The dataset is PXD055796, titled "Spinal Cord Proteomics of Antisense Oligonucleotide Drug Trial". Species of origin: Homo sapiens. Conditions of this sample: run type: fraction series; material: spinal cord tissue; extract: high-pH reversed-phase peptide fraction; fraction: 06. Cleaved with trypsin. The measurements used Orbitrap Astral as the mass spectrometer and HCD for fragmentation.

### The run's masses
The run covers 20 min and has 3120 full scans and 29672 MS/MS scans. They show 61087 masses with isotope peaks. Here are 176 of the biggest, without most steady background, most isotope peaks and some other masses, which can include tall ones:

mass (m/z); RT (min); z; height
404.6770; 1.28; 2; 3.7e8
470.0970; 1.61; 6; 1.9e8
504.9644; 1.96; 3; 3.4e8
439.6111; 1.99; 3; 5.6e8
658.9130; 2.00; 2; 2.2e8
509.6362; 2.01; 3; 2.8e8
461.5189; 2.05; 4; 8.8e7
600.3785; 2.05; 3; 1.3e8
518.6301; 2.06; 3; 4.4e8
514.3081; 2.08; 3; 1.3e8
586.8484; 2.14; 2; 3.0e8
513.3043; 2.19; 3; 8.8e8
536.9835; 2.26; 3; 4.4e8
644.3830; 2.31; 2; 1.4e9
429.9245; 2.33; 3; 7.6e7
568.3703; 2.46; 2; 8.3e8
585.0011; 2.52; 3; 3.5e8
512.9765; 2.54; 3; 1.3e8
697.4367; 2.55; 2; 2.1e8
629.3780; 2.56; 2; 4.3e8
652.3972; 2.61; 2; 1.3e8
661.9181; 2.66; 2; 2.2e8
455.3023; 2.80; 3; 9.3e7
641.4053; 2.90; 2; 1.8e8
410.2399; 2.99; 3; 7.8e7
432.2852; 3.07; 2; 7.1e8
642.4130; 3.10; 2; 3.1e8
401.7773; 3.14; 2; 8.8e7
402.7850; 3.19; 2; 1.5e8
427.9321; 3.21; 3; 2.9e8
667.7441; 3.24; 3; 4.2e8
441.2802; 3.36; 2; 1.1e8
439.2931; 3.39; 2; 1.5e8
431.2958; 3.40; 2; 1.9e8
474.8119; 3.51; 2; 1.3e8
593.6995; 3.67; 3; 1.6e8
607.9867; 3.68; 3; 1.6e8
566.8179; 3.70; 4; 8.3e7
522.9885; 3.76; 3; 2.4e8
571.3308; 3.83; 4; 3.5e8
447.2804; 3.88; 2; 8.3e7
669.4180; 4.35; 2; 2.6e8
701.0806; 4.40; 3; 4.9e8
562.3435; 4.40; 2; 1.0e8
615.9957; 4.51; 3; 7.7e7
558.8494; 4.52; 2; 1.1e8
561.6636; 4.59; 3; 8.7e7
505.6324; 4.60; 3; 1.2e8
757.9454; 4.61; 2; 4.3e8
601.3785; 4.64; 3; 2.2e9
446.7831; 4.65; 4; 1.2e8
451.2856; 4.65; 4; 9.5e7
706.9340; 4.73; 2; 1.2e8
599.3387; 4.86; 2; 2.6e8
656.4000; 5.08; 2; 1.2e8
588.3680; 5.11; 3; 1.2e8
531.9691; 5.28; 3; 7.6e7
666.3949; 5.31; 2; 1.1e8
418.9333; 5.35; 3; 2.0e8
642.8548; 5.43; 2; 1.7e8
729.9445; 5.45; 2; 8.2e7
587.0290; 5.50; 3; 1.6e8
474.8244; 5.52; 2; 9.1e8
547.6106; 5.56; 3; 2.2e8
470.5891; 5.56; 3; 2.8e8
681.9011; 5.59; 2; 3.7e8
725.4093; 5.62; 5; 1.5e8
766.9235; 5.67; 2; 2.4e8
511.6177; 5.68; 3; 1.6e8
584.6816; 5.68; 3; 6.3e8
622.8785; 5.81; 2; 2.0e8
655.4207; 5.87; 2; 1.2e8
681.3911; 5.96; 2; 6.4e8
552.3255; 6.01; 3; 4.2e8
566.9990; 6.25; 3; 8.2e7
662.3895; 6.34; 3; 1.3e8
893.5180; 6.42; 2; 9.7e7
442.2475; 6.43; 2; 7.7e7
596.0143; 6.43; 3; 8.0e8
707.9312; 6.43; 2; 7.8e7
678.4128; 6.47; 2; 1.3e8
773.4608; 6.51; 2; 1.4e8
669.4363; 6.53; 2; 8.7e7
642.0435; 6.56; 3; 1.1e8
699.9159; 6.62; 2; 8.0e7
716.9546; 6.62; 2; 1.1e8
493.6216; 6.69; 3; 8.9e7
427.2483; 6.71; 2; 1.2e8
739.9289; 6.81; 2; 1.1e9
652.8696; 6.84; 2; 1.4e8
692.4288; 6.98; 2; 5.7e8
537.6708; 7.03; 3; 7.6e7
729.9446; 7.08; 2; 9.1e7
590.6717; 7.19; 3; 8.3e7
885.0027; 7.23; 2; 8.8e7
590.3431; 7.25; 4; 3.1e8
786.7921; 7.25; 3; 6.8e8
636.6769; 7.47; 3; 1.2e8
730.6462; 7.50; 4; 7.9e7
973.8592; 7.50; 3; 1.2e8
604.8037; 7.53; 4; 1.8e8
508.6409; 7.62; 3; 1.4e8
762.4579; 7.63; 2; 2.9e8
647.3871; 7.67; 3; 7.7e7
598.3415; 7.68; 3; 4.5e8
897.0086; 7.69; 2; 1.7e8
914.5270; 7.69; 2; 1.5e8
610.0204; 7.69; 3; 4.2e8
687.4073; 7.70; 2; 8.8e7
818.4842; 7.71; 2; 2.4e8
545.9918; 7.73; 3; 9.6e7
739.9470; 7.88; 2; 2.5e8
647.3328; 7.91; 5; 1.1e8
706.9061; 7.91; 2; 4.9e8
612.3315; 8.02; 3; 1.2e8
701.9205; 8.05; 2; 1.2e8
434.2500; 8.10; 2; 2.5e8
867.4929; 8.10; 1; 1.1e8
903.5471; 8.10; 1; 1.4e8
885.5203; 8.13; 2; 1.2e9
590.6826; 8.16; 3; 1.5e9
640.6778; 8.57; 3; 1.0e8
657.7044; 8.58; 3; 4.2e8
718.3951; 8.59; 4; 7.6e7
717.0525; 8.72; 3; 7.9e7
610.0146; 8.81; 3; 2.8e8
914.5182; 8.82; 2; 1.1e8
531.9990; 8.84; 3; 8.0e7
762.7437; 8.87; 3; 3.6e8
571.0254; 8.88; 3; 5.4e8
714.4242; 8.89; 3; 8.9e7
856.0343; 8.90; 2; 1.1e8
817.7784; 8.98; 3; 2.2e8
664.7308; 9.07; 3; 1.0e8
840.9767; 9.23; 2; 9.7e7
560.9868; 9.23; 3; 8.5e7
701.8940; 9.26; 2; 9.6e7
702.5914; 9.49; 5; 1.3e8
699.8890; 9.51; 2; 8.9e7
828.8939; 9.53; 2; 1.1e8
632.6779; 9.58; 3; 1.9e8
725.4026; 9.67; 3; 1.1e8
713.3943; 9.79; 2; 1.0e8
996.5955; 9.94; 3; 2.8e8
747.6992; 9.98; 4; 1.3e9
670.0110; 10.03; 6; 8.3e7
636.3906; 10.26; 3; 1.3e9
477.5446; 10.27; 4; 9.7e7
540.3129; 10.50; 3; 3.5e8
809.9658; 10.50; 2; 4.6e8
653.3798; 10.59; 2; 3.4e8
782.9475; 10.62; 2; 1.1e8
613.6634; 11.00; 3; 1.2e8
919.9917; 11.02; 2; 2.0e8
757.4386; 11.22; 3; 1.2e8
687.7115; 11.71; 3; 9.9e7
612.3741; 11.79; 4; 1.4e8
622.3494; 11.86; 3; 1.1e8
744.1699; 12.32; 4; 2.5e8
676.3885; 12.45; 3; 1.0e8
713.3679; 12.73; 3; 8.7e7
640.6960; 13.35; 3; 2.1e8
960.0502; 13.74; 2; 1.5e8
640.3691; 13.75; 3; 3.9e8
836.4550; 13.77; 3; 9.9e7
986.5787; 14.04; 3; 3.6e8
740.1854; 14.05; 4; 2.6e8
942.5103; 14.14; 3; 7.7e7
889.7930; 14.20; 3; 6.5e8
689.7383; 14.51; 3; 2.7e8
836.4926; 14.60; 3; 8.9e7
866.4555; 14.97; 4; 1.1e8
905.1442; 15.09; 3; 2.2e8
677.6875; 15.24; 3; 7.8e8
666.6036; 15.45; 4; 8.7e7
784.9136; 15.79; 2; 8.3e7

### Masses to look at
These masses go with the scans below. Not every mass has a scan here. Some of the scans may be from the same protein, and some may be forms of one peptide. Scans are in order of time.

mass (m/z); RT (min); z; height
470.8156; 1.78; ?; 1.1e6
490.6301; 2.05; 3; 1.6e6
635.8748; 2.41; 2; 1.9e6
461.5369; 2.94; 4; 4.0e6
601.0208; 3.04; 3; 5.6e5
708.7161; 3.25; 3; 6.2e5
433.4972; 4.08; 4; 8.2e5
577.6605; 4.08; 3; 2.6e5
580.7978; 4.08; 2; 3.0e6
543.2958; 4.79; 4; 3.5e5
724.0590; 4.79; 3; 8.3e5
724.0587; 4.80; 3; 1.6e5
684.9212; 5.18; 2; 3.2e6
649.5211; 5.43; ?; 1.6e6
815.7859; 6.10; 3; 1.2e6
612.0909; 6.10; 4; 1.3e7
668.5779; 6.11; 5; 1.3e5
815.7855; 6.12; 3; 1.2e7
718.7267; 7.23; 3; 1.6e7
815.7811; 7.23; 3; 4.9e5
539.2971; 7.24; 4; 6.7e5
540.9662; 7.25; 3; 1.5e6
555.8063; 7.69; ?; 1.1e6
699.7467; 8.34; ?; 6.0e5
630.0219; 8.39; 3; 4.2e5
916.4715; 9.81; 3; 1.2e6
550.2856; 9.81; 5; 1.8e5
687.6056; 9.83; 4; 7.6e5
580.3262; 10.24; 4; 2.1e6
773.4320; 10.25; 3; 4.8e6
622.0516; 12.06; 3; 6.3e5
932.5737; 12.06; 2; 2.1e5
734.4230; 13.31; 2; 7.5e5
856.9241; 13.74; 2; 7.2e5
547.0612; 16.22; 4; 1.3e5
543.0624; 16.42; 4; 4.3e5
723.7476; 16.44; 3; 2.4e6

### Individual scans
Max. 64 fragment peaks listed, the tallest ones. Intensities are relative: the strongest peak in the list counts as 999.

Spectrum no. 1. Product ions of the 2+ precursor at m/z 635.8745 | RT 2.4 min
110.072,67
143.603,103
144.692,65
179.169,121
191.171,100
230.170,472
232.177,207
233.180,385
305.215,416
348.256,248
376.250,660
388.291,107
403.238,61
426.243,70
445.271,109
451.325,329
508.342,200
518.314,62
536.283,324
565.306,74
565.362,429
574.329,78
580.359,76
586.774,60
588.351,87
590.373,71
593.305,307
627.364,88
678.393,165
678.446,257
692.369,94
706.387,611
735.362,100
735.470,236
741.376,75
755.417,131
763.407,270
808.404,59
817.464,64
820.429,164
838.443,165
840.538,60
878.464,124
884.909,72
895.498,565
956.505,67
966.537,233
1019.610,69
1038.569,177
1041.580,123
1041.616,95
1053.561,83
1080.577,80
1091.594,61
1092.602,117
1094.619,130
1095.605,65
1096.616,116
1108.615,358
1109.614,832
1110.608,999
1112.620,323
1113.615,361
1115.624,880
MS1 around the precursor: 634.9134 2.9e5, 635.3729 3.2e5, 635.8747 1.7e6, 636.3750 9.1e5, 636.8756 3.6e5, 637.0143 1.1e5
Fragment assignments:
451.33,y1 +K(+304.21)
508.34,y2 +G
565.36,y3 +G
678.45,y4 +L
735.47,y5 +G
895.50,y6 +C(+57.02)
376.25,b1 +(+304.21)-A
536.28,b2 +C(+57.02)
593.31,b3 +G
706.39,b4 +L
763.41,b5 +G
820.43,b6 +G
878.46,y6-NH3
348.26,a1
565.31,a3
678.39,a4
627.36,prec-NH3²⁺
305.22,intact tag
Top candidate: (+304.21)-AC(+57.02)GLGGK(+304.21)
How sure: 99%
Source protein: Importin-5 (IPO5, O00410) (or a close relative)

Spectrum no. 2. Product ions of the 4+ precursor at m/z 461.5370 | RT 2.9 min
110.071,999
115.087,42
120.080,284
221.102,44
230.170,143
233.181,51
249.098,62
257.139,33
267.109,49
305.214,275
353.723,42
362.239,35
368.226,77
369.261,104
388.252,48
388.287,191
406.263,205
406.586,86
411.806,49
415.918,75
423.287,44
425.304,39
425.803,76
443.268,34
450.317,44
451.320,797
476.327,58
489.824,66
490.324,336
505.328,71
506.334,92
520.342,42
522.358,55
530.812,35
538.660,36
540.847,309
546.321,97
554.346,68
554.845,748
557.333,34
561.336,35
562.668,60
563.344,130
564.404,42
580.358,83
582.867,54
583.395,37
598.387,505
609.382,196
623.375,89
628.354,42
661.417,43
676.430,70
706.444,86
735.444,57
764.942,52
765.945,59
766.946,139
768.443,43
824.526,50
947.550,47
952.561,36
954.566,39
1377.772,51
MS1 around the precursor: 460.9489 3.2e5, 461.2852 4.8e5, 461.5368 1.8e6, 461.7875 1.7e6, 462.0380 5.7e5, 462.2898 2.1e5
Fragment assignments:
451.32,y1 +K(+304.21)
598.39,y2 +F
735.44,y3 +H
368.23,y3²⁺
369.26,b1²⁺ +(+304.21)-K(+304.21)
425.80,b2²⁺ +L
490.32,b3²⁺ +E
554.85,b4²⁺ +E
623.38,b5²⁺ +H
415.92,b5³⁺
249.10,internal EH-H2O
267.11,internal EH
110.07,imm. H
120.08,imm. F
305.21,intact tag
Top candidate: (+304.21)-K(+304.21)LEEHFK(+304.21)
How sure: 99%
Source protein: Importin-5 (IPO5, O00410)

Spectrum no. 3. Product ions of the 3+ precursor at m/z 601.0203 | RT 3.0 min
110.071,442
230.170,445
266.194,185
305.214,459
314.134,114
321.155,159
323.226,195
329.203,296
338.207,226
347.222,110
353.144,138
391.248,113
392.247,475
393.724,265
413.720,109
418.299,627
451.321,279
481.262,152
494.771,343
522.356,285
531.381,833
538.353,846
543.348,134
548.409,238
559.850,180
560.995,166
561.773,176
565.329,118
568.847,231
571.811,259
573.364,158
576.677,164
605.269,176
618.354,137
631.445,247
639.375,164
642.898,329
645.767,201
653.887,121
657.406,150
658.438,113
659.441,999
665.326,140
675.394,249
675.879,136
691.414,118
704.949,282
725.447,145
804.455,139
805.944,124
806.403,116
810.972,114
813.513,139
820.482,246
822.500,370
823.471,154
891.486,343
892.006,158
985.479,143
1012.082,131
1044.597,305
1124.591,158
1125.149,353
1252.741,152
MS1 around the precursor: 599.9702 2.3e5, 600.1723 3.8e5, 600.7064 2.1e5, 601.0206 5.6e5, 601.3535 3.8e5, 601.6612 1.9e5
Fragment assignments:
451.32,y1 +K(+304.21)
538.35,y2 +S
338.21,y3²⁺ +H
804.46,y4 +E
891.49,y5 +S
494.77,y6²⁺ +P
571.81,y8²⁺ +PG
418.30,b1 +(+304.21)-L
531.38,b2 +L
659.44,b3 +Q
813.51,b5 +PG
657.41,y3-H2O
329.20,y3-H2O²⁺
393.72,y4-H2O²⁺
631.45,a3
314.13,internal PSE
605.27,internal PGPSEH
110.07,imm. H
305.21,intact tag
Top candidate: (+304.21)-LLQPGPSEHSK(+304.21)
How sure: 99%
Source protein: 2-5A-dependent ribonuclease (RNASEL, Q05823)

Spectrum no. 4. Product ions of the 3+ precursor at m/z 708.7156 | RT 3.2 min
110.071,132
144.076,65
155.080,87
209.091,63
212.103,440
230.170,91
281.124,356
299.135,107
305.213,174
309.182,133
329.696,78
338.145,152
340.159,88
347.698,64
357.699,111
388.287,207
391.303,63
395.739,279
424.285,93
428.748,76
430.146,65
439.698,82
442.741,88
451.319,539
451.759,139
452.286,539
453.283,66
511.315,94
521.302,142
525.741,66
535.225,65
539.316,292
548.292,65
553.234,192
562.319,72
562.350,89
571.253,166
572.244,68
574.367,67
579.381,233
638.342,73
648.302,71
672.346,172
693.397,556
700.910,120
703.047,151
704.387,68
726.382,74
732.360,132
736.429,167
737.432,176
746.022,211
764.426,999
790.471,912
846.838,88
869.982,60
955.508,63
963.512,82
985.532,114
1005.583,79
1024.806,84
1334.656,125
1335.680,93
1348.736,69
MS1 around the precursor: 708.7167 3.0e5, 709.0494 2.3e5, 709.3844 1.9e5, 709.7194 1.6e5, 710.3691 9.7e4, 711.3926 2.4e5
Fragment assignments:
451.32,y1 +K(+304.21)
579.38,y2 +Q
790.47,y4 +PN
395.74,y4²⁺
1005.58,y6 +SQ
452.29,b1 +(+304.21)-F
539.32,b2 +S
693.40,b4 +PG
764.43,b5 +A
1334.66,b12
562.35,y2-NH3
672.35,y11-NH3²⁺
521.30,b2-H2O
424.29,a1
511.32,a2
736.43,a5
703.05,prec-NH3³⁺
155.08,internal PG
212.10,internal PN
299.14,internal PGGS
340.16,internal QPN
305.21,intact tag
Top candidate: (+304.21)-FSPGAPGGSGSQPNQK(+304.21)
How sure: 99%
Source protein: Zyxin (ZYX, Q15942)

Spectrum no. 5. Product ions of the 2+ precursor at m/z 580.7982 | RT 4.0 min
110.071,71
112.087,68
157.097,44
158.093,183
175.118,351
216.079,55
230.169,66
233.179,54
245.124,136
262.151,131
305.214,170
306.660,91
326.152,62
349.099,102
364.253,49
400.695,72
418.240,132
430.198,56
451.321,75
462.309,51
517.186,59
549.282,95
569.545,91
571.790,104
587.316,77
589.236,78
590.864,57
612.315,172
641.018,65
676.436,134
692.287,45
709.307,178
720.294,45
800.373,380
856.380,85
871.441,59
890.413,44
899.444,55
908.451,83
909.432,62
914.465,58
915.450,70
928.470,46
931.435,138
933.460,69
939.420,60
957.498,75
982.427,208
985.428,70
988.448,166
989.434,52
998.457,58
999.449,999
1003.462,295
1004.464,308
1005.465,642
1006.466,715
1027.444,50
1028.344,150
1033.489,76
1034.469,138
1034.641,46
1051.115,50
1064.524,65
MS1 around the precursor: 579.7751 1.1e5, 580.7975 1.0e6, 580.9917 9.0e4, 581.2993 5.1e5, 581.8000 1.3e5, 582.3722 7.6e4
Fragment assignments:
175.12,y1 +R
262.15,y2 +S
418.24,y4 +GV
549.28,y5 +M
709.31,y6 +C(+57.02)
612.32,b2 +(+304.21)-FC(+57.02)
800.37,b4 +MG
899.44,b5 +V
158.09,y1-NH3
245.12,y2-NH3
692.29,y6-NH3
571.79,prec-H2O²⁺
349.10,internal C(+57.02)MG
112.09,imm. R-NH3
305.21,intact tag
Top candidate: (+304.21)-FC(+57.02)MGVSR
How sure: 99%
Source protein: Basement membrane-specific heparan sulfate proteoglycan core protein (HSPG2, P98160)

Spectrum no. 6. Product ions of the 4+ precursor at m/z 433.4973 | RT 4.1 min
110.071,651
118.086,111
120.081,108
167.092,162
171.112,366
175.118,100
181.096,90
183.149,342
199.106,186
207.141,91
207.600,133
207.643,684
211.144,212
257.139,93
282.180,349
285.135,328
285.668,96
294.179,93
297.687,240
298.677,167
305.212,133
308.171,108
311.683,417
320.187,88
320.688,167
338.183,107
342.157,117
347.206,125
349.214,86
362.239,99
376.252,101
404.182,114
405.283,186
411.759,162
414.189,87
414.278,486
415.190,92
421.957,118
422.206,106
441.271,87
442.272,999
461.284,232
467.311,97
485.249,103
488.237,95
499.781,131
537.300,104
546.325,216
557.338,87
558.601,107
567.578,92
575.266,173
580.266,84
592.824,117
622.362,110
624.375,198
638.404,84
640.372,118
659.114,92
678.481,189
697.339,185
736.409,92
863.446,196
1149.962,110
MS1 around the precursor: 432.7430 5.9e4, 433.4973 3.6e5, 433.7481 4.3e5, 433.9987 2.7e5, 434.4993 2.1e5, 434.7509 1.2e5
Fragment assignments:
118.09,y1 +V
697.34,y6
442.27,b1 +(+304.21)-H
640.37,b3 +PT
320.69,b3²⁺
461.28,b6²⁺ +PLA
546.33,b8²⁺ +LG
338.18,y3-H2O
485.25,y4-H2O
863.45,y8-H2O
537.30,y10-H2O²⁺
622.36,b3-H2O
311.68,b3-H2O²⁺
414.28,a1
282.18,internal PLA
308.17,internal LGH
342.16,internal GHF
110.07,imm. H
120.08,imm. F
305.21,intact tag
Top candidate: (+304.21)-HPTPLALGHFHTV
How sure: 99%
Source protein: Basement membrane-specific heparan sulfate proteoglycan core protein (HSPG2, P98160)

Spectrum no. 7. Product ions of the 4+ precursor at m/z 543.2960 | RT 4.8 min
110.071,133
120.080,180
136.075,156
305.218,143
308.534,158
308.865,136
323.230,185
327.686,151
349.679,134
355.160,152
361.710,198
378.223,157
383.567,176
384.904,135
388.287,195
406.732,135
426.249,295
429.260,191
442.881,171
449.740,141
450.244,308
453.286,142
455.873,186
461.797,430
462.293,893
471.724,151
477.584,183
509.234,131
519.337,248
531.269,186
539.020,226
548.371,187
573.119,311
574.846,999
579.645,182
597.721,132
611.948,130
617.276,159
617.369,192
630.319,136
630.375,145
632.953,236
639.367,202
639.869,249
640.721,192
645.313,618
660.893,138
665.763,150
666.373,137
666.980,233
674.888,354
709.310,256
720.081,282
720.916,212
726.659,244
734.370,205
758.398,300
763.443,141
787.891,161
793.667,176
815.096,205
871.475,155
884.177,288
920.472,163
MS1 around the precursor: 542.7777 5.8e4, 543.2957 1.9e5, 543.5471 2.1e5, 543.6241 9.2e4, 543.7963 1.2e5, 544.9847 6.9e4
Fragment assignments:
709.31,y5
355.16,y5²⁺
462.29,b3²⁺ +(+304.21)-K(+304.21)AD
574.85,b5²⁺ +PQ
639.37,b6²⁺ +E
674.89,b7²⁺ +A
531.27,y4-CH4SO
645.31,y5-CH4SO
758.40,y6-CH4SO
453.29,b3-H2O²⁺
666.37,b7-NH3²⁺
639.87,b6²⁺ iso1
Top candidate: (+304.21)-K(+304.21)ADPQEAINC(+57.02)LM(+15.99)R
How sure: 90%
Source protein: Alpha-soluble NSF attachment protein (NAPA, P54920)

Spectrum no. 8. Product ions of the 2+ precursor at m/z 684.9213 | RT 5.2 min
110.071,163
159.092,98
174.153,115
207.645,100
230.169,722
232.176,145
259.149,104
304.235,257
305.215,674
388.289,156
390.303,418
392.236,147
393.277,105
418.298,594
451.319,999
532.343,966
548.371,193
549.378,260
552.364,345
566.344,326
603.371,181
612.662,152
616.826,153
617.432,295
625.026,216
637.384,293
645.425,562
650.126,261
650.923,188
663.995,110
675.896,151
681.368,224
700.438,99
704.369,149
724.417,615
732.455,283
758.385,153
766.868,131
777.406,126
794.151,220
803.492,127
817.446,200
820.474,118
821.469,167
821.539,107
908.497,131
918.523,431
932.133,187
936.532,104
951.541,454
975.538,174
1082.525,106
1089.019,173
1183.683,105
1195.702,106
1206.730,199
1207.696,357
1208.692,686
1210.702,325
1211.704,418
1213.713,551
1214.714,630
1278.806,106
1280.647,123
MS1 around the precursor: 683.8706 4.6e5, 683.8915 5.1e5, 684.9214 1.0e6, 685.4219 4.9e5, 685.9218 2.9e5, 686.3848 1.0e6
Fragment assignments:
451.32,y1 +K(+304.21)
566.34,y2 +D
637.38,y3 +A
724.42,y4 +S
951.54,y6 +NI
418.30,b1 +(+304.21)-L
532.34,b2 +N
645.43,b3 +I
732.46,b4 +S
803.49,b5 +A
918.52,b6 +D
820.47,y5-NH3
390.30,a1
617.43,a3
305.22,intact tag
Top candidate: (+304.21)-LNISADK(+304.21)
How sure: 99%
Source protein: Sphingosine 1-phosphate receptor 1 (S1PR1, P21453)

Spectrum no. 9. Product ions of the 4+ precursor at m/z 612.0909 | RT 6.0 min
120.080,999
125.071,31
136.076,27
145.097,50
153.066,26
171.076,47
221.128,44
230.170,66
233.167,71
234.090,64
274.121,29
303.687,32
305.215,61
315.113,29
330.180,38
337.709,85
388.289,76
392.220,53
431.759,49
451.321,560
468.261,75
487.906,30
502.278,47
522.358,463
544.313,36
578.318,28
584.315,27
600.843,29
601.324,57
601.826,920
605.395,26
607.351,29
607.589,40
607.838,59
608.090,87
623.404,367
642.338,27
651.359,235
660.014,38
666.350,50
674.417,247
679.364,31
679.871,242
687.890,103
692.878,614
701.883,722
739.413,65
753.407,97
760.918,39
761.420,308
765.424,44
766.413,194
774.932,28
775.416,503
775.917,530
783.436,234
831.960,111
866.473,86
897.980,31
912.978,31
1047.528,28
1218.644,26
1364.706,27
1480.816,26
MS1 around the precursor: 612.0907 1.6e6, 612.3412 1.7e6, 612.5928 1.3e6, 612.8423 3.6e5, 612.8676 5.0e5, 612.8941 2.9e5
Fragment assignments:
451.32,y1 +K(+304.21)
522.36,y2 +A
623.40,y3 +T
783.44,y4 +C(+57.02)
392.22,y4²⁺
679.87,y9²⁺
431.76,b5²⁺
544.31,b8²⁺ +PGA
601.83,b9²⁺ +D
651.36,b10²⁺ +V
701.88,b11²⁺ +T
775.42,b12²⁺ +F
831.96,b13²⁺ +I
605.40,y3-H2O
765.42,y4-H2O
766.41,y4-NH3
692.88,b11-H2O²⁺
607.59,prec-H2O⁴⁺
607.84,prec-NH3⁴⁺
274.12,internal IC(+57.02)
120.08,imm. F
305.22,intact tag
608.09,prec-NH3⁴⁺ iso1
775.92,b12²⁺ iso1
Top candidate: (+304.21)-SQSVRPGADVTFIC(+57.02)TAK(+304.21)
How sure: 99%
Source protein: Basement membrane-specific heparan sulfate proteoglycan core protein (HSPG2, P98160)

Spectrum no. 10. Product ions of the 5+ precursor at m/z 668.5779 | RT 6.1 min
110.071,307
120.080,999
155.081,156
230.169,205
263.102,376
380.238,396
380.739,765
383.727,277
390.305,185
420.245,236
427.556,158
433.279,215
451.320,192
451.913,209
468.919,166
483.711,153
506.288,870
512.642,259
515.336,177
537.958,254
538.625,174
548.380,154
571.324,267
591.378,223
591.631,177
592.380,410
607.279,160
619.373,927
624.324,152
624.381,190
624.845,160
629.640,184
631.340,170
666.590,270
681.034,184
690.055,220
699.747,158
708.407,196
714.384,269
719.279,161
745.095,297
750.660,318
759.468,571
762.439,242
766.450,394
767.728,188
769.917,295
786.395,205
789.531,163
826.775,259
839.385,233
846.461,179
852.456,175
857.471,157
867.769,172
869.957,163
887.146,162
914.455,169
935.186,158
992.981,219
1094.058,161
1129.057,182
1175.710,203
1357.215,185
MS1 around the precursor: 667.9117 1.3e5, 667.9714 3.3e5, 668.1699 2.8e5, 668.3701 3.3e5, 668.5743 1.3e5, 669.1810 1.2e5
Fragment assignments: -
Top candidate: no peptide assigned

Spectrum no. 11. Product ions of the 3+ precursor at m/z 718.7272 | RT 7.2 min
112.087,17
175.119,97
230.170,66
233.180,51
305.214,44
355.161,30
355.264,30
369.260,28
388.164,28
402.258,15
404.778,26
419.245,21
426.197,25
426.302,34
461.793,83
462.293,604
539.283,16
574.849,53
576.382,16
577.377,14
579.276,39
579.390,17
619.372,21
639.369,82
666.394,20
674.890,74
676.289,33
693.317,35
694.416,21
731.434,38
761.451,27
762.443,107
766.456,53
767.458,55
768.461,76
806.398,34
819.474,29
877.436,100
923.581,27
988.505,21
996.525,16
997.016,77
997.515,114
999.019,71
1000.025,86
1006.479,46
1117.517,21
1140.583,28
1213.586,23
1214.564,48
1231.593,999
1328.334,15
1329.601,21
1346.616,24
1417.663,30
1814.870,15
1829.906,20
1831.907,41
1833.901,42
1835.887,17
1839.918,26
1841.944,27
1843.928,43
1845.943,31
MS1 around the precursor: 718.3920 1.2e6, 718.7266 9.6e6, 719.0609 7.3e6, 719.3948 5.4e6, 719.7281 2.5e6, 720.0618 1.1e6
Relative to scan 7, the neutral mass is about 16.00 Da lighter. Recurring here: that scan's b3²⁺, b5²⁺, b6²⁺ and b7²⁺. Shifted by that mass: that scan's y5 to 693.32.
Fragment assignments:
175.12,y1 +R
419.25,y3 +LM
579.28,y4 +C(+57.02)
693.32,y5 +N
806.40,y6 +I
877.44,y7 +A
1006.48,y8 +E
1231.59,y10 +PQ
1346.62,y11 +D
1417.66,y12 +A
369.26,b1²⁺ +(+304.21)-K(+304.21)
404.78,b2²⁺ +A
923.58,b3 +D
462.29,b3²⁺
574.85,b5²⁺ +PQ
639.37,b6²⁺ +E
674.89,b7²⁺ +A
731.43,b8²⁺ +I
676.29,y5-NH3
1117.52,y9-NH3
1213.59,y10-H2O
1214.56,y10-NH3
1329.60,y11-NH3
355.16,internal PQE
388.16,internal INC(+57.02)
426.20,internal PQEA
539.28,internal PQEAI
112.09,imm. R-NH3
305.21,intact tag
Top candidate: (+304.21)-K(+304.21)ADPQEAINC(+57.02)LMR
How sure: 99%
Source protein: Alpha-soluble NSF attachment protein (NAPA, P54920)

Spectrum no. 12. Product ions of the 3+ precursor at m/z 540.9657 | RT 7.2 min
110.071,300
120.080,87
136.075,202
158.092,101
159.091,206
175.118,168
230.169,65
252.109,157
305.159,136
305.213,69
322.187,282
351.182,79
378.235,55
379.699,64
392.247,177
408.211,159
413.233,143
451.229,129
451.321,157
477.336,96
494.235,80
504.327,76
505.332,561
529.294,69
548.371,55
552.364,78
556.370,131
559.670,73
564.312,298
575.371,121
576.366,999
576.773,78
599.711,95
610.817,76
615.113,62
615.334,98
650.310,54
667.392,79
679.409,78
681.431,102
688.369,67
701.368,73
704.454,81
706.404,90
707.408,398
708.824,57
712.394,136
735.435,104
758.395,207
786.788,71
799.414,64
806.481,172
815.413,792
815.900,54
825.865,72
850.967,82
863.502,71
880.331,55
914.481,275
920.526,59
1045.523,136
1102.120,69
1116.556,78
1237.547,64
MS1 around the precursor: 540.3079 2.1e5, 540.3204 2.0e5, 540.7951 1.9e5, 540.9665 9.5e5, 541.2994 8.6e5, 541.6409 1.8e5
Fragment assignments:
175.12,y1 +R
322.19,y2 +F
451.23,y3 +E
564.31,y4 +L
701.37,y5 +H
758.40,y6 +G
379.70,y6²⁺
815.41,y7 +G
408.21,y7²⁺
914.48,y8 +V
1045.52,y9 +M
1116.56,y10 +A
615.33,y11²⁺ +L
392.25,b1 +(+304.21)-S
505.33,b2 +L
576.37,b3 +A
707.41,b4 +M
806.48,b5 +V
863.50,b6 +G
920.53,b7 +G
529.29,b8²⁺ +H
158.09,y1-NH3
305.16,y2-NH3
477.34,a2
548.37,a3
679.41,a4
252.11,internal GGH
110.07,imm. H
120.08,imm. F
305.21,intact tag
Top candidate: (+304.21)-SLAMVGGHLEFR
How sure: 99%
Source protein: Basement membrane-specific heparan sulfate proteoglycan core protein (HSPG2, P98160)

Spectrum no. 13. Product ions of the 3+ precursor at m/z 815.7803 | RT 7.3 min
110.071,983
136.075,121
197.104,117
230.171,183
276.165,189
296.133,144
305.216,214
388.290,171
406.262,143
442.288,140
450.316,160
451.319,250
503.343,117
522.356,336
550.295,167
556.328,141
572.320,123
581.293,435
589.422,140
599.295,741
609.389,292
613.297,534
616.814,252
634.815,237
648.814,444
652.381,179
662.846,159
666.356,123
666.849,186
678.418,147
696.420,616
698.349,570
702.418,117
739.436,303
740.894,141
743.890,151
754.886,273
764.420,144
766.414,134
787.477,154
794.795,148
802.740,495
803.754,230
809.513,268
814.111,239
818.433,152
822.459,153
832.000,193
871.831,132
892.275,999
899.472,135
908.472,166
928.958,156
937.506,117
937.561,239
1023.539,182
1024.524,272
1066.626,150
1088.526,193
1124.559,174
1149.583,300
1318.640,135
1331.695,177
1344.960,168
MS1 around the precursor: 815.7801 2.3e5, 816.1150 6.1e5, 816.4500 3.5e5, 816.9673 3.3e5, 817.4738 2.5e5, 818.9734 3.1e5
Fragment assignments:
451.32,y1 +K(+304.21)
522.36,y2 +A
609.39,y3 +S
696.42,y4 +S
937.56,y6 +QI
406.26,b1 +(+304.21)-T
739.44,b4 +YGL
1088.53,b7 +M(+15.99)DS
613.30,b8²⁺ +H
648.81,b9²⁺ +A
698.35,b10²⁺ +V
754.89,b11²⁺ +L
1024.52,b7-CH4SO
1331.70,b10-CH4SO
296.13,internal SHA
110.07,imm. H
136.08,imm. Y
305.22,intact tag
Top candidate: (+304.21)-TYGLM(+15.99)DSHAVLQISSAK(+304.21)
How sure: 99%
Source protein: Basement membrane-specific heparan sulfate proteoglycan core protein (HSPG2, P98160)

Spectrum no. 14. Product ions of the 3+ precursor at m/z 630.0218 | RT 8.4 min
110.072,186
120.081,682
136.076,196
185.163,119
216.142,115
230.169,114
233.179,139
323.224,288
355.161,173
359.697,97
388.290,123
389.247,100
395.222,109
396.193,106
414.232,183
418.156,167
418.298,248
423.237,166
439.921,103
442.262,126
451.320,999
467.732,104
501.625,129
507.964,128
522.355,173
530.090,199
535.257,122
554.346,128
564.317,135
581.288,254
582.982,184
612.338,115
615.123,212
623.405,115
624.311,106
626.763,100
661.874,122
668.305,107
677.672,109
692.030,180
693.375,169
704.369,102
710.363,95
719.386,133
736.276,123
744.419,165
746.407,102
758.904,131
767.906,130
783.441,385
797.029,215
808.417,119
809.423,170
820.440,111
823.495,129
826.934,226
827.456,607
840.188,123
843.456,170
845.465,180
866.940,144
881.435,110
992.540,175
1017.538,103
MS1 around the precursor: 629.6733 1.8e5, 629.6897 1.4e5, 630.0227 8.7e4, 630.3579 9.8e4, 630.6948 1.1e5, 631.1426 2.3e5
Compared with scan 9, the neutral mass is about 557.29 Da lighter. Shared peaks include scan 9's y1, y2, y3 and y4.
Fragment assignments:
451.32,y1 +K(+304.21)
522.36,y2 +A
623.41,y3 +T
783.44,y4 +C(+57.02)
744.42,b5
845.47,b6 +T
992.54,b7 +F
564.32,y7-NH3²⁺
827.46,b6-H2O
120.08,imm. F
Top candidate: (+304.21)-PGADVTFIC(+57.02)TAK(+304.21)
How sure: 99%
Source protein: Basement membrane-specific heparan sulfate proteoglycan core protein (HSPG2, P98160)

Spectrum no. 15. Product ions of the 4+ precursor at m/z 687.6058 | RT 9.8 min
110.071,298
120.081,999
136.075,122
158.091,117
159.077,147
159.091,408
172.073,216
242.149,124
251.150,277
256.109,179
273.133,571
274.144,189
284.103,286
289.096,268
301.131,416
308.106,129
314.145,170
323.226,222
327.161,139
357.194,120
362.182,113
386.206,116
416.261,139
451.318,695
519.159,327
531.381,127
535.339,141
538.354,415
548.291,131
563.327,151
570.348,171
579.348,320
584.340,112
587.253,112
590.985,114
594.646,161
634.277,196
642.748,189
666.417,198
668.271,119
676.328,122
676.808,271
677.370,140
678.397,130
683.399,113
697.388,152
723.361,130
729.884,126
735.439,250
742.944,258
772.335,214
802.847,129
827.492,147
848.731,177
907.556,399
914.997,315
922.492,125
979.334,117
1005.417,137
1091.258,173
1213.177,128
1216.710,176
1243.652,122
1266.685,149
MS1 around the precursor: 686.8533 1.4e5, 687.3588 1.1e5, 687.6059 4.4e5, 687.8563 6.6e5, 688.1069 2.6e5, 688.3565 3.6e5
Fragment assignments:
451.32,y1 +K(+304.21)
538.35,y2 +S
666.42,y3 +Q
907.56,y5 +QL
579.35,y7²⁺ +HL
735.44,y10²⁺ +AQL
915.00,y13²⁺ +C(+57.02)QA
301.13,b2 +NW
587.25,b6
772.34,b8 +NA
570.35,y7-H2O²⁺
284.10,b2-NH3
273.13,a2
159.08,internal SA
172.07,internal GN
242.15,internal QL
251.15,internal LH
289.10,internal C(+57.02)Q
308.11,internal FC(+57.02)
314.15,internal AAGN
110.07,imm. H
120.08,imm. F
159.09,imm. W
Top candidate: NWSAAGNAFC(+57.02)QAAQLHLQLQSK(+304.21)
How sure: 90%
Source protein: Alpha-soluble NSF attachment protein (NAPA, P54920)

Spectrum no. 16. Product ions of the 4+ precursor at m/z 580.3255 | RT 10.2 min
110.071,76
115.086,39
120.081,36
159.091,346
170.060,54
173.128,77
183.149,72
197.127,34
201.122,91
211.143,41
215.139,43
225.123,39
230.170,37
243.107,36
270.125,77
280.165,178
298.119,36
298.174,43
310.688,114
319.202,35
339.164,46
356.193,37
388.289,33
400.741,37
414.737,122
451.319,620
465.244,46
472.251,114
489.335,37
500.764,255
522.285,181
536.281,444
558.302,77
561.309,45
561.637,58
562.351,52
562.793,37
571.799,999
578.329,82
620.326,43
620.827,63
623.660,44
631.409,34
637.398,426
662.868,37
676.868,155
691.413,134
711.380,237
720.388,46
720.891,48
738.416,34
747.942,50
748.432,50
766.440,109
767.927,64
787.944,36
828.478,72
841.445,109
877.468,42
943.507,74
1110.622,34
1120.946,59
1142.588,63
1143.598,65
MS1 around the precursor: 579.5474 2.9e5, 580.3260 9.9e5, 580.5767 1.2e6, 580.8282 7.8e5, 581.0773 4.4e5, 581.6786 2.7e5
Fragment assignments:
451.32,y1 +K(+304.21)
637.40,y2 +W
319.20,y2²⁺
766.44,y3 +E
465.24,b1 +(+304.21)-C(+57.02)
578.33,b2 +L
691.41,b3 +I
828.48,b4 +H
414.74,b4²⁺
472.25,b5²⁺ +D
500.76,b6²⁺ +G
536.28,b7²⁺ +A
1142.59,b8 +A
571.80,b8²⁺
620.33,b9²⁺ +P
676.87,b10²⁺ +I
720.39,b11²⁺ +S
841.45,b13²⁺ +LE
310.69,y2-NH3²⁺
748.43,y3-H2O
562.79,b8-H2O²⁺
711.38,b11-H2O²⁺
767.93,b12-H2O²⁺
173.13,internal IS-CO
183.15,internal PI-CO
201.12,internal IS
211.14,internal PI
280.17,internal PIS-H2O
298.17,internal PIS
110.07,imm. H
159.09,imm. W
620.83,b9²⁺ iso1
720.89,b11²⁺ iso1
1143.60,b8 iso1
Top candidate: (+304.21)-C(+57.02)LIHDGAAPISLEWK(+304.21)
How sure: 99%
Source protein: Basement membrane-specific heparan sulfate proteoglycan core protein (HSPG2, P98160)

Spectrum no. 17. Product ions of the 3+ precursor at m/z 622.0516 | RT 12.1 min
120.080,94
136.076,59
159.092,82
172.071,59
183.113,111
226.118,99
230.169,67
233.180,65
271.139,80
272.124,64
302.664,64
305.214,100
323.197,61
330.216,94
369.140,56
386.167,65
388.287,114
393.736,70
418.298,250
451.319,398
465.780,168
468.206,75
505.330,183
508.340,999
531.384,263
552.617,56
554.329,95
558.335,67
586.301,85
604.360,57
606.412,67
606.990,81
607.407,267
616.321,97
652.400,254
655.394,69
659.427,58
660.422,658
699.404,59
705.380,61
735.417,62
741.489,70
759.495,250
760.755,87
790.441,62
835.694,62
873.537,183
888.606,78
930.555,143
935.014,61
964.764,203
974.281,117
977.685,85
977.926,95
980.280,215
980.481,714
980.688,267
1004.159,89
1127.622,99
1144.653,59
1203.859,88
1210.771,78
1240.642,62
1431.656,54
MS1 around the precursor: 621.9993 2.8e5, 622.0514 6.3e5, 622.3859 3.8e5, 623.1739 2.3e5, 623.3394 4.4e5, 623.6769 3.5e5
Fragment assignments:
451.32,y1 +K(+304.21)
508.34,y2 +G
607.41,y3 +V
418.30,b1 +(+304.21)-L
531.38,b2 +I
660.42,b3 +E
759.50,b4 +V
873.54,b5 +N
930.56,b6 +G
1144.65,b8 +VD
741.49,b4-H2O
1127.62,b8-NH3
172.07,internal NG
271.14,internal VNG
272.12,internal GVD
386.17,internal NGVD
305.21,intact tag
Top candidate: (+304.21)-LIEVNGVDLVGK(+304.21)
How sure: 99%
Source protein: Partitioning defective 3 homolog (PARD3, Q8TEW0)

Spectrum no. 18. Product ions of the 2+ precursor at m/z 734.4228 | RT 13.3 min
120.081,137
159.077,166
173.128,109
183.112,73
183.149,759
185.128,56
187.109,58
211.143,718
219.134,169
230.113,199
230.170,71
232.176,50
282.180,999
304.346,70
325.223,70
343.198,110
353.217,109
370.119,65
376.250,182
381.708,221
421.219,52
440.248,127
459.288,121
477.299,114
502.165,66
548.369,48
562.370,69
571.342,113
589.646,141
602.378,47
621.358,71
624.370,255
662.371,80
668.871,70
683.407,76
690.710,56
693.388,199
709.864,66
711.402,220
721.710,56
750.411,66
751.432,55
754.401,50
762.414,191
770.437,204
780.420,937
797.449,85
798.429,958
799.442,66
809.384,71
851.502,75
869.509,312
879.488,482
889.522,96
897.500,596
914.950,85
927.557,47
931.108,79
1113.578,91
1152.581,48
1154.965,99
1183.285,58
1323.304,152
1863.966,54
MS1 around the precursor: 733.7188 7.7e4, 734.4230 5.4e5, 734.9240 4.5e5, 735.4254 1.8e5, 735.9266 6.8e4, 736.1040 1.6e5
Fragment assignments:
219.13,y2 +SI
571.34,y6
376.25,b1 +(+304.21)-A
477.30,b2 +T
624.37,b3 +F
711.40,b4 +S
798.43,b5 +S
897.50,b6 +V
343.20,y4-H2O
459.29,b2-H2O
693.39,b4-H2O
780.42,b5-H2O
879.49,b6-H2O
683.41,a4
770.44,a5
869.51,a6
159.08,internal AS
183.15,internal PL-CO
185.13,internal LA
187.11,internal SV
211.14,internal PL
230.11,internal AAS
282.18,internal PLA
353.22,internal PLAA
440.25,internal PLAAS
120.08,imm. F
Top candidate: (+304.21)-ATFSSVPLAASI
How sure: 99%
Source protein: Basement membrane-specific heparan sulfate proteoglycan core protein (HSPG2, P98160)

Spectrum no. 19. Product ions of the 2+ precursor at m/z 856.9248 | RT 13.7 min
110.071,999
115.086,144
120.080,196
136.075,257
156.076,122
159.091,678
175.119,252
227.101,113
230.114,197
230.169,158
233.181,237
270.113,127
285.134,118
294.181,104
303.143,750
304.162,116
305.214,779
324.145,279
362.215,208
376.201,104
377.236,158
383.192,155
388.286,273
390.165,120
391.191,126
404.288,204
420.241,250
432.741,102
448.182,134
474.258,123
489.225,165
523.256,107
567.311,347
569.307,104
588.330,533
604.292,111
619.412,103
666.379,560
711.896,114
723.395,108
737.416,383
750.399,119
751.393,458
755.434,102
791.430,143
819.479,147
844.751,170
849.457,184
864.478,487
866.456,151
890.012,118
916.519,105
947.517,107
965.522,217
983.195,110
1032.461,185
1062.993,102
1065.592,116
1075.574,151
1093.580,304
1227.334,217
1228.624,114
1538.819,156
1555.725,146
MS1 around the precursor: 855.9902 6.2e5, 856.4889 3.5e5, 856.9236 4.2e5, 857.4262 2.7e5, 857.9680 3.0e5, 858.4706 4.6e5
Fragment assignments:
303.14,y2 +HF
489.23,y3 +W
588.33,b3 +(+304.21)-GPE
751.39,b4 +Y
864.48,b5 +L
965.52,b6 +T
1093.58,b7 +Q
285.13,y2-H2O
947.52,b6-H2O
1075.57,b7-H2O
723.40,a4
1065.59,a7
390.17,internal PEY
604.29,internal PEYLT
110.07,imm. H
120.08,imm. F
136.08,imm. Y
159.09,imm. W
305.21,intact tag
Top candidate: (+304.21)-GPEYLTQMWHF
How sure: 99%
Source protein: Importin-5 (IPO5, O00410)

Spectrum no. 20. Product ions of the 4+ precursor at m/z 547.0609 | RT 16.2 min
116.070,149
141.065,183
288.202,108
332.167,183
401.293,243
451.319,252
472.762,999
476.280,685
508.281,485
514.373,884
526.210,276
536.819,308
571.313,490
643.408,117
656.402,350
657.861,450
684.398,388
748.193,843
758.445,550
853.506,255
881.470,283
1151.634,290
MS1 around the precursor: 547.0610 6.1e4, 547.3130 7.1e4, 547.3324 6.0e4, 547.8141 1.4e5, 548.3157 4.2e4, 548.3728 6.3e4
Fragment assignments:
288.20,y2 +IR
401.29,y3 +L
514.37,y4 +L
643.41,y5 +E
758.45,y6 +D
571.31,b2 +(+304.21)-EH
684.40,b3 +L
472.76,b5²⁺ +LM(+15.99)
508.28,b6²⁺ +A
657.86,b9²⁺ +LAD
853.51,y7-H2O
656.40,a3
Top candidate: (+304.21)-EHLLM(+15.99)ALADLDELLIR
How sure: 99%
Source protein: Basement membrane-specific heparan sulfate proteoglycan core protein (HSPG2, P98160)

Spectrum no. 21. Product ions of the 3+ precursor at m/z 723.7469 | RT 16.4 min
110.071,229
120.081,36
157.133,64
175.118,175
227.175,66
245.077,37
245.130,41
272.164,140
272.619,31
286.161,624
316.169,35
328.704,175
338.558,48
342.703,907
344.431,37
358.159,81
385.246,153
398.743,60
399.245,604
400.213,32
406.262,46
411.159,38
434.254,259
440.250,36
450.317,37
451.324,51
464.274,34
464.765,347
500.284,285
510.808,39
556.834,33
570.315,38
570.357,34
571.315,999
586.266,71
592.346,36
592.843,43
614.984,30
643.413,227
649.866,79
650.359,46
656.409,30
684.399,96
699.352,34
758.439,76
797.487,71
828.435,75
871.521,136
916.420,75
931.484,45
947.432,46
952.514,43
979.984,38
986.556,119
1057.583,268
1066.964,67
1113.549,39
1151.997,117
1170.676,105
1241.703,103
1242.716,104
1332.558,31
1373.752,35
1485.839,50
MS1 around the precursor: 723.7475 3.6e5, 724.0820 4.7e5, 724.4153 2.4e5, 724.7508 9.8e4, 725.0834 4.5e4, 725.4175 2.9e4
Relative to scan 20, this peptide measures about 16.00 Da lighter. Shared peaks include that scan's b2, b3, y5 and y6. Moved by the same mass, divided by the ion's charge: that scan's b5²⁺ to 464.77, b6²⁺ to 500.28, b9²⁺ to 649.87.
Fragment assignments:
175.12,y1 +R
643.41,y5
758.44,y6 +D
871.52,y7 +L
986.56,y8 +D
1057.58,y9 +A
1170.68,y10 +L
1241.70,y11 +A
1485.84,y13 +LM
434.25,b1 +(+304.21)-E
571.32,b2 +H
286.16,b2²⁺
684.40,b3 +L
342.70,b3²⁺
797.49,b4 +L
399.25,b4²⁺
464.77,b5²⁺ +M
500.28,b6²⁺ +A
556.83,b7²⁺ +L
592.35,b8²⁺ +A
649.87,b9²⁺ +D
828.44,b12²⁺ +LDE
406.26,a1
656.41,a3
227.18,internal LL
245.08,internal DE
245.13,internal LM
316.17,internal LMA
358.16,internal LDE
110.07,imm. H
592.84,b8²⁺ iso1
1242.72,y11 iso1
Top candidate: (+304.21)-EHLLMALADLDELLIR
How sure: 99%
Source protein: Basement membrane-specific heparan sulfate proteoglycan core protein (HSPG2, P98160)

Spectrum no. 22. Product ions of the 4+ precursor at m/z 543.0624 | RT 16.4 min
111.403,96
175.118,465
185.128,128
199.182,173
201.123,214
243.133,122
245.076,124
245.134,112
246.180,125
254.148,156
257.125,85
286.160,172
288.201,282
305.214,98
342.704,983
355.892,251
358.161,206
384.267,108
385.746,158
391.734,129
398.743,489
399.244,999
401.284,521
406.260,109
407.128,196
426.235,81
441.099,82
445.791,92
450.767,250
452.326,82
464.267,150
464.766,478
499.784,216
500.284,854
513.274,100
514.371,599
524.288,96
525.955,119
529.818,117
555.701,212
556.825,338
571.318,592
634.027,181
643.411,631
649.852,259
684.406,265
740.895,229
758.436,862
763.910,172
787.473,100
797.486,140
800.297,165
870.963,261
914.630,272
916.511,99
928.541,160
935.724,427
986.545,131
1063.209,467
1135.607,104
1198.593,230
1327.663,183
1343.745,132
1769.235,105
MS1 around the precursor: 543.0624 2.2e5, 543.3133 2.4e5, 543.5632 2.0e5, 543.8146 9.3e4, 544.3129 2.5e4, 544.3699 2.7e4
The same neutral mass as scan 21, in a different charge state and at about the same time. The peaks in common include scan 21's b5²⁺, b6²⁺, b7²⁺, b9²⁺, y1, y5, y6 and y8.
Fragment assignments:
175.12,y1 +R
288.20,y2 +I
401.28,y3 +L
514.37,y4 +L
643.41,y5 +E
758.44,y6 +D
986.55,y8 +DL
571.32,b2 +(+304.21)-EH
286.16,b2²⁺
684.41,b3 +L
342.70,b3²⁺
797.49,b4 +L
399.24,b4²⁺
928.54,b5 +M
464.77,b5²⁺
500.28,b6²⁺ +A
556.83,b7²⁺ +L
649.85,b9²⁺ +AD
763.91,b11²⁺ +LD
384.27,y3-NH3
406.26,a1
185.13,internal AL
243.13,internal EL
245.08,internal DE
358.16,internal LDE
305.21,intact tag
Top candidate: (+304.21)-EHLLMALADLDELLIR
How sure: 99%
Source protein: Basement membrane-specific heparan sulfate proteoglycan core protein (HSPG2, P98160)

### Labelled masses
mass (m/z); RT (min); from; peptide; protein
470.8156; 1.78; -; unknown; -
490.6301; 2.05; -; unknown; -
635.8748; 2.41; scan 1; (+304.21)-AC(+57.02)GLGGK(+304.21); IPO5 (or a close relative)
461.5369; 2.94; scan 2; (+304.21)-K(+304.21)LEEHFK(+304.21); IPO5
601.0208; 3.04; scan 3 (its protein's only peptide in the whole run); (+304.21)-LLQPGPSEHSK(+304.21); RNASEL (rests on one peptide)
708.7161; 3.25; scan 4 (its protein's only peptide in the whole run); (+304.21)-FSPGAPGGSGSQPNQK(+304.21); ZYX (rests on one peptide)
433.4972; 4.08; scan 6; (+304.21)-HPTPLALGHFHTV; HSPG2
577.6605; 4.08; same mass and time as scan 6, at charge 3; (+304.21)-HPTPLALGHFHTV; HSPG2
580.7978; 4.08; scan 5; (+304.21)-FC(+57.02)MGVSR; HSPG2
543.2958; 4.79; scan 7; (+304.21)-K(+304.21)ADPQEAINC(+57.02)LM(+15.99)R; NAPA
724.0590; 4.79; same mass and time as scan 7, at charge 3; (+304.21)-K(+304.21)ADPQEAINC(+57.02)LM(+15.99)R; NAPA
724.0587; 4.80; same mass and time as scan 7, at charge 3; (+304.21)-K(+304.21)ADPQEAINC(+57.02)LM(+15.99)R; NAPA
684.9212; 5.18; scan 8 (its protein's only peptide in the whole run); (+304.21)-LNISADK(+304.21); S1PR1 (rests on one peptide)
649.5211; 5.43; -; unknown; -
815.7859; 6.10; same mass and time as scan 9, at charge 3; (+304.21)-SQSVRPGADVTFIC(+57.02)TAK(+304.21); HSPG2
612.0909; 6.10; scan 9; (+304.21)-SQSVRPGADVTFIC(+57.02)TAK(+304.21); HSPG2
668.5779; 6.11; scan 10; unknown; -
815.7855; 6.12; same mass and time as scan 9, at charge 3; (+304.21)-SQSVRPGADVTFIC(+57.02)TAK(+304.21); HSPG2
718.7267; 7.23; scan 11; (+304.21)-K(+304.21)ADPQEAINC(+57.02)LMR; NAPA
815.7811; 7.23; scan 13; (+304.21)-TYGLM(+15.99)DSHAVLQISSAK(+304.21); HSPG2
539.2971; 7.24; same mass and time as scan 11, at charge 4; (+304.21)-K(+304.21)ADPQEAINC(+57.02)LMR; NAPA
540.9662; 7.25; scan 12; (+304.21)-SLAMVGGHLEFR; HSPG2
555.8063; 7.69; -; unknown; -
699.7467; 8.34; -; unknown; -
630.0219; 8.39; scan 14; (+304.21)-PGADVTFIC(+57.02)TAK(+304.21); HSPG2
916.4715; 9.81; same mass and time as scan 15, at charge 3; NWSAAGNAFC(+57.02)QAAQLHLQLQSK(+304.21); NAPA
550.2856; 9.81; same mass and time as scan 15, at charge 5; NWSAAGNAFC(+57.02)QAAQLHLQLQSK(+304.21); NAPA
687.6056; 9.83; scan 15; NWSAAGNAFC(+57.02)QAAQLHLQLQSK(+304.21); NAPA
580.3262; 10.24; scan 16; (+304.21)-C(+57.02)LIHDGAAPISLEWK(+304.21); HSPG2
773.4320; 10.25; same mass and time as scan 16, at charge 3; (+304.21)-C(+57.02)LIHDGAAPISLEWK(+304.21); HSPG2
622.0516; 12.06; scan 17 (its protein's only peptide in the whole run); (+304.21)-LIEVNGVDLVGK(+304.21); PARD3 (rests on one peptide)
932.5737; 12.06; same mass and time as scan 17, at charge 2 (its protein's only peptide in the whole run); (+304.21)-LIEVNGVDLVGK(+304.21); PARD3 (rests on one peptide)
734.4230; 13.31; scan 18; (+304.21)-ATFSSVPLAASI; HSPG2
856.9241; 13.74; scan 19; (+304.21)-GPEYLTQMWHF; IPO5
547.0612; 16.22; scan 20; (+304.21)-EHLLM(+15.99)ALADLDELLIR; HSPG2
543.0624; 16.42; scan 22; (+304.21)-EHLLMALADLDELLIR; HSPG2
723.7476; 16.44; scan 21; (+304.21)-EHLLMALADLDELLIR; HSPG2

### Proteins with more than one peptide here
- Scans 1, 2 and 19: 3 peptides of Importin-5 (IPO5, O00410). These scans cover residues 347-353, 738-748 and 800-806 of its 1097 residues. 1 of the peptides could also come from a close relative.
- Scans 5, 6, 9, 12, 13, 14, 16, 18, 20, 21 and 22: 9 peptides of Basement membrane-specific heparan sulfate proteoglycan core protein (HSPG2, P98160). These scans cover residues 925-931, 1479-1506, 1780-1796, 3043-3057, 3160-3176, 3748-3760 and 3981-3992 of its 4391 residues.
- Scans 7, 11 and 15: 2 peptides of Alpha-soluble NSF attachment protein (NAPA, P54920). These scans cover residues 57-78 and 94-106 of its 295 residues.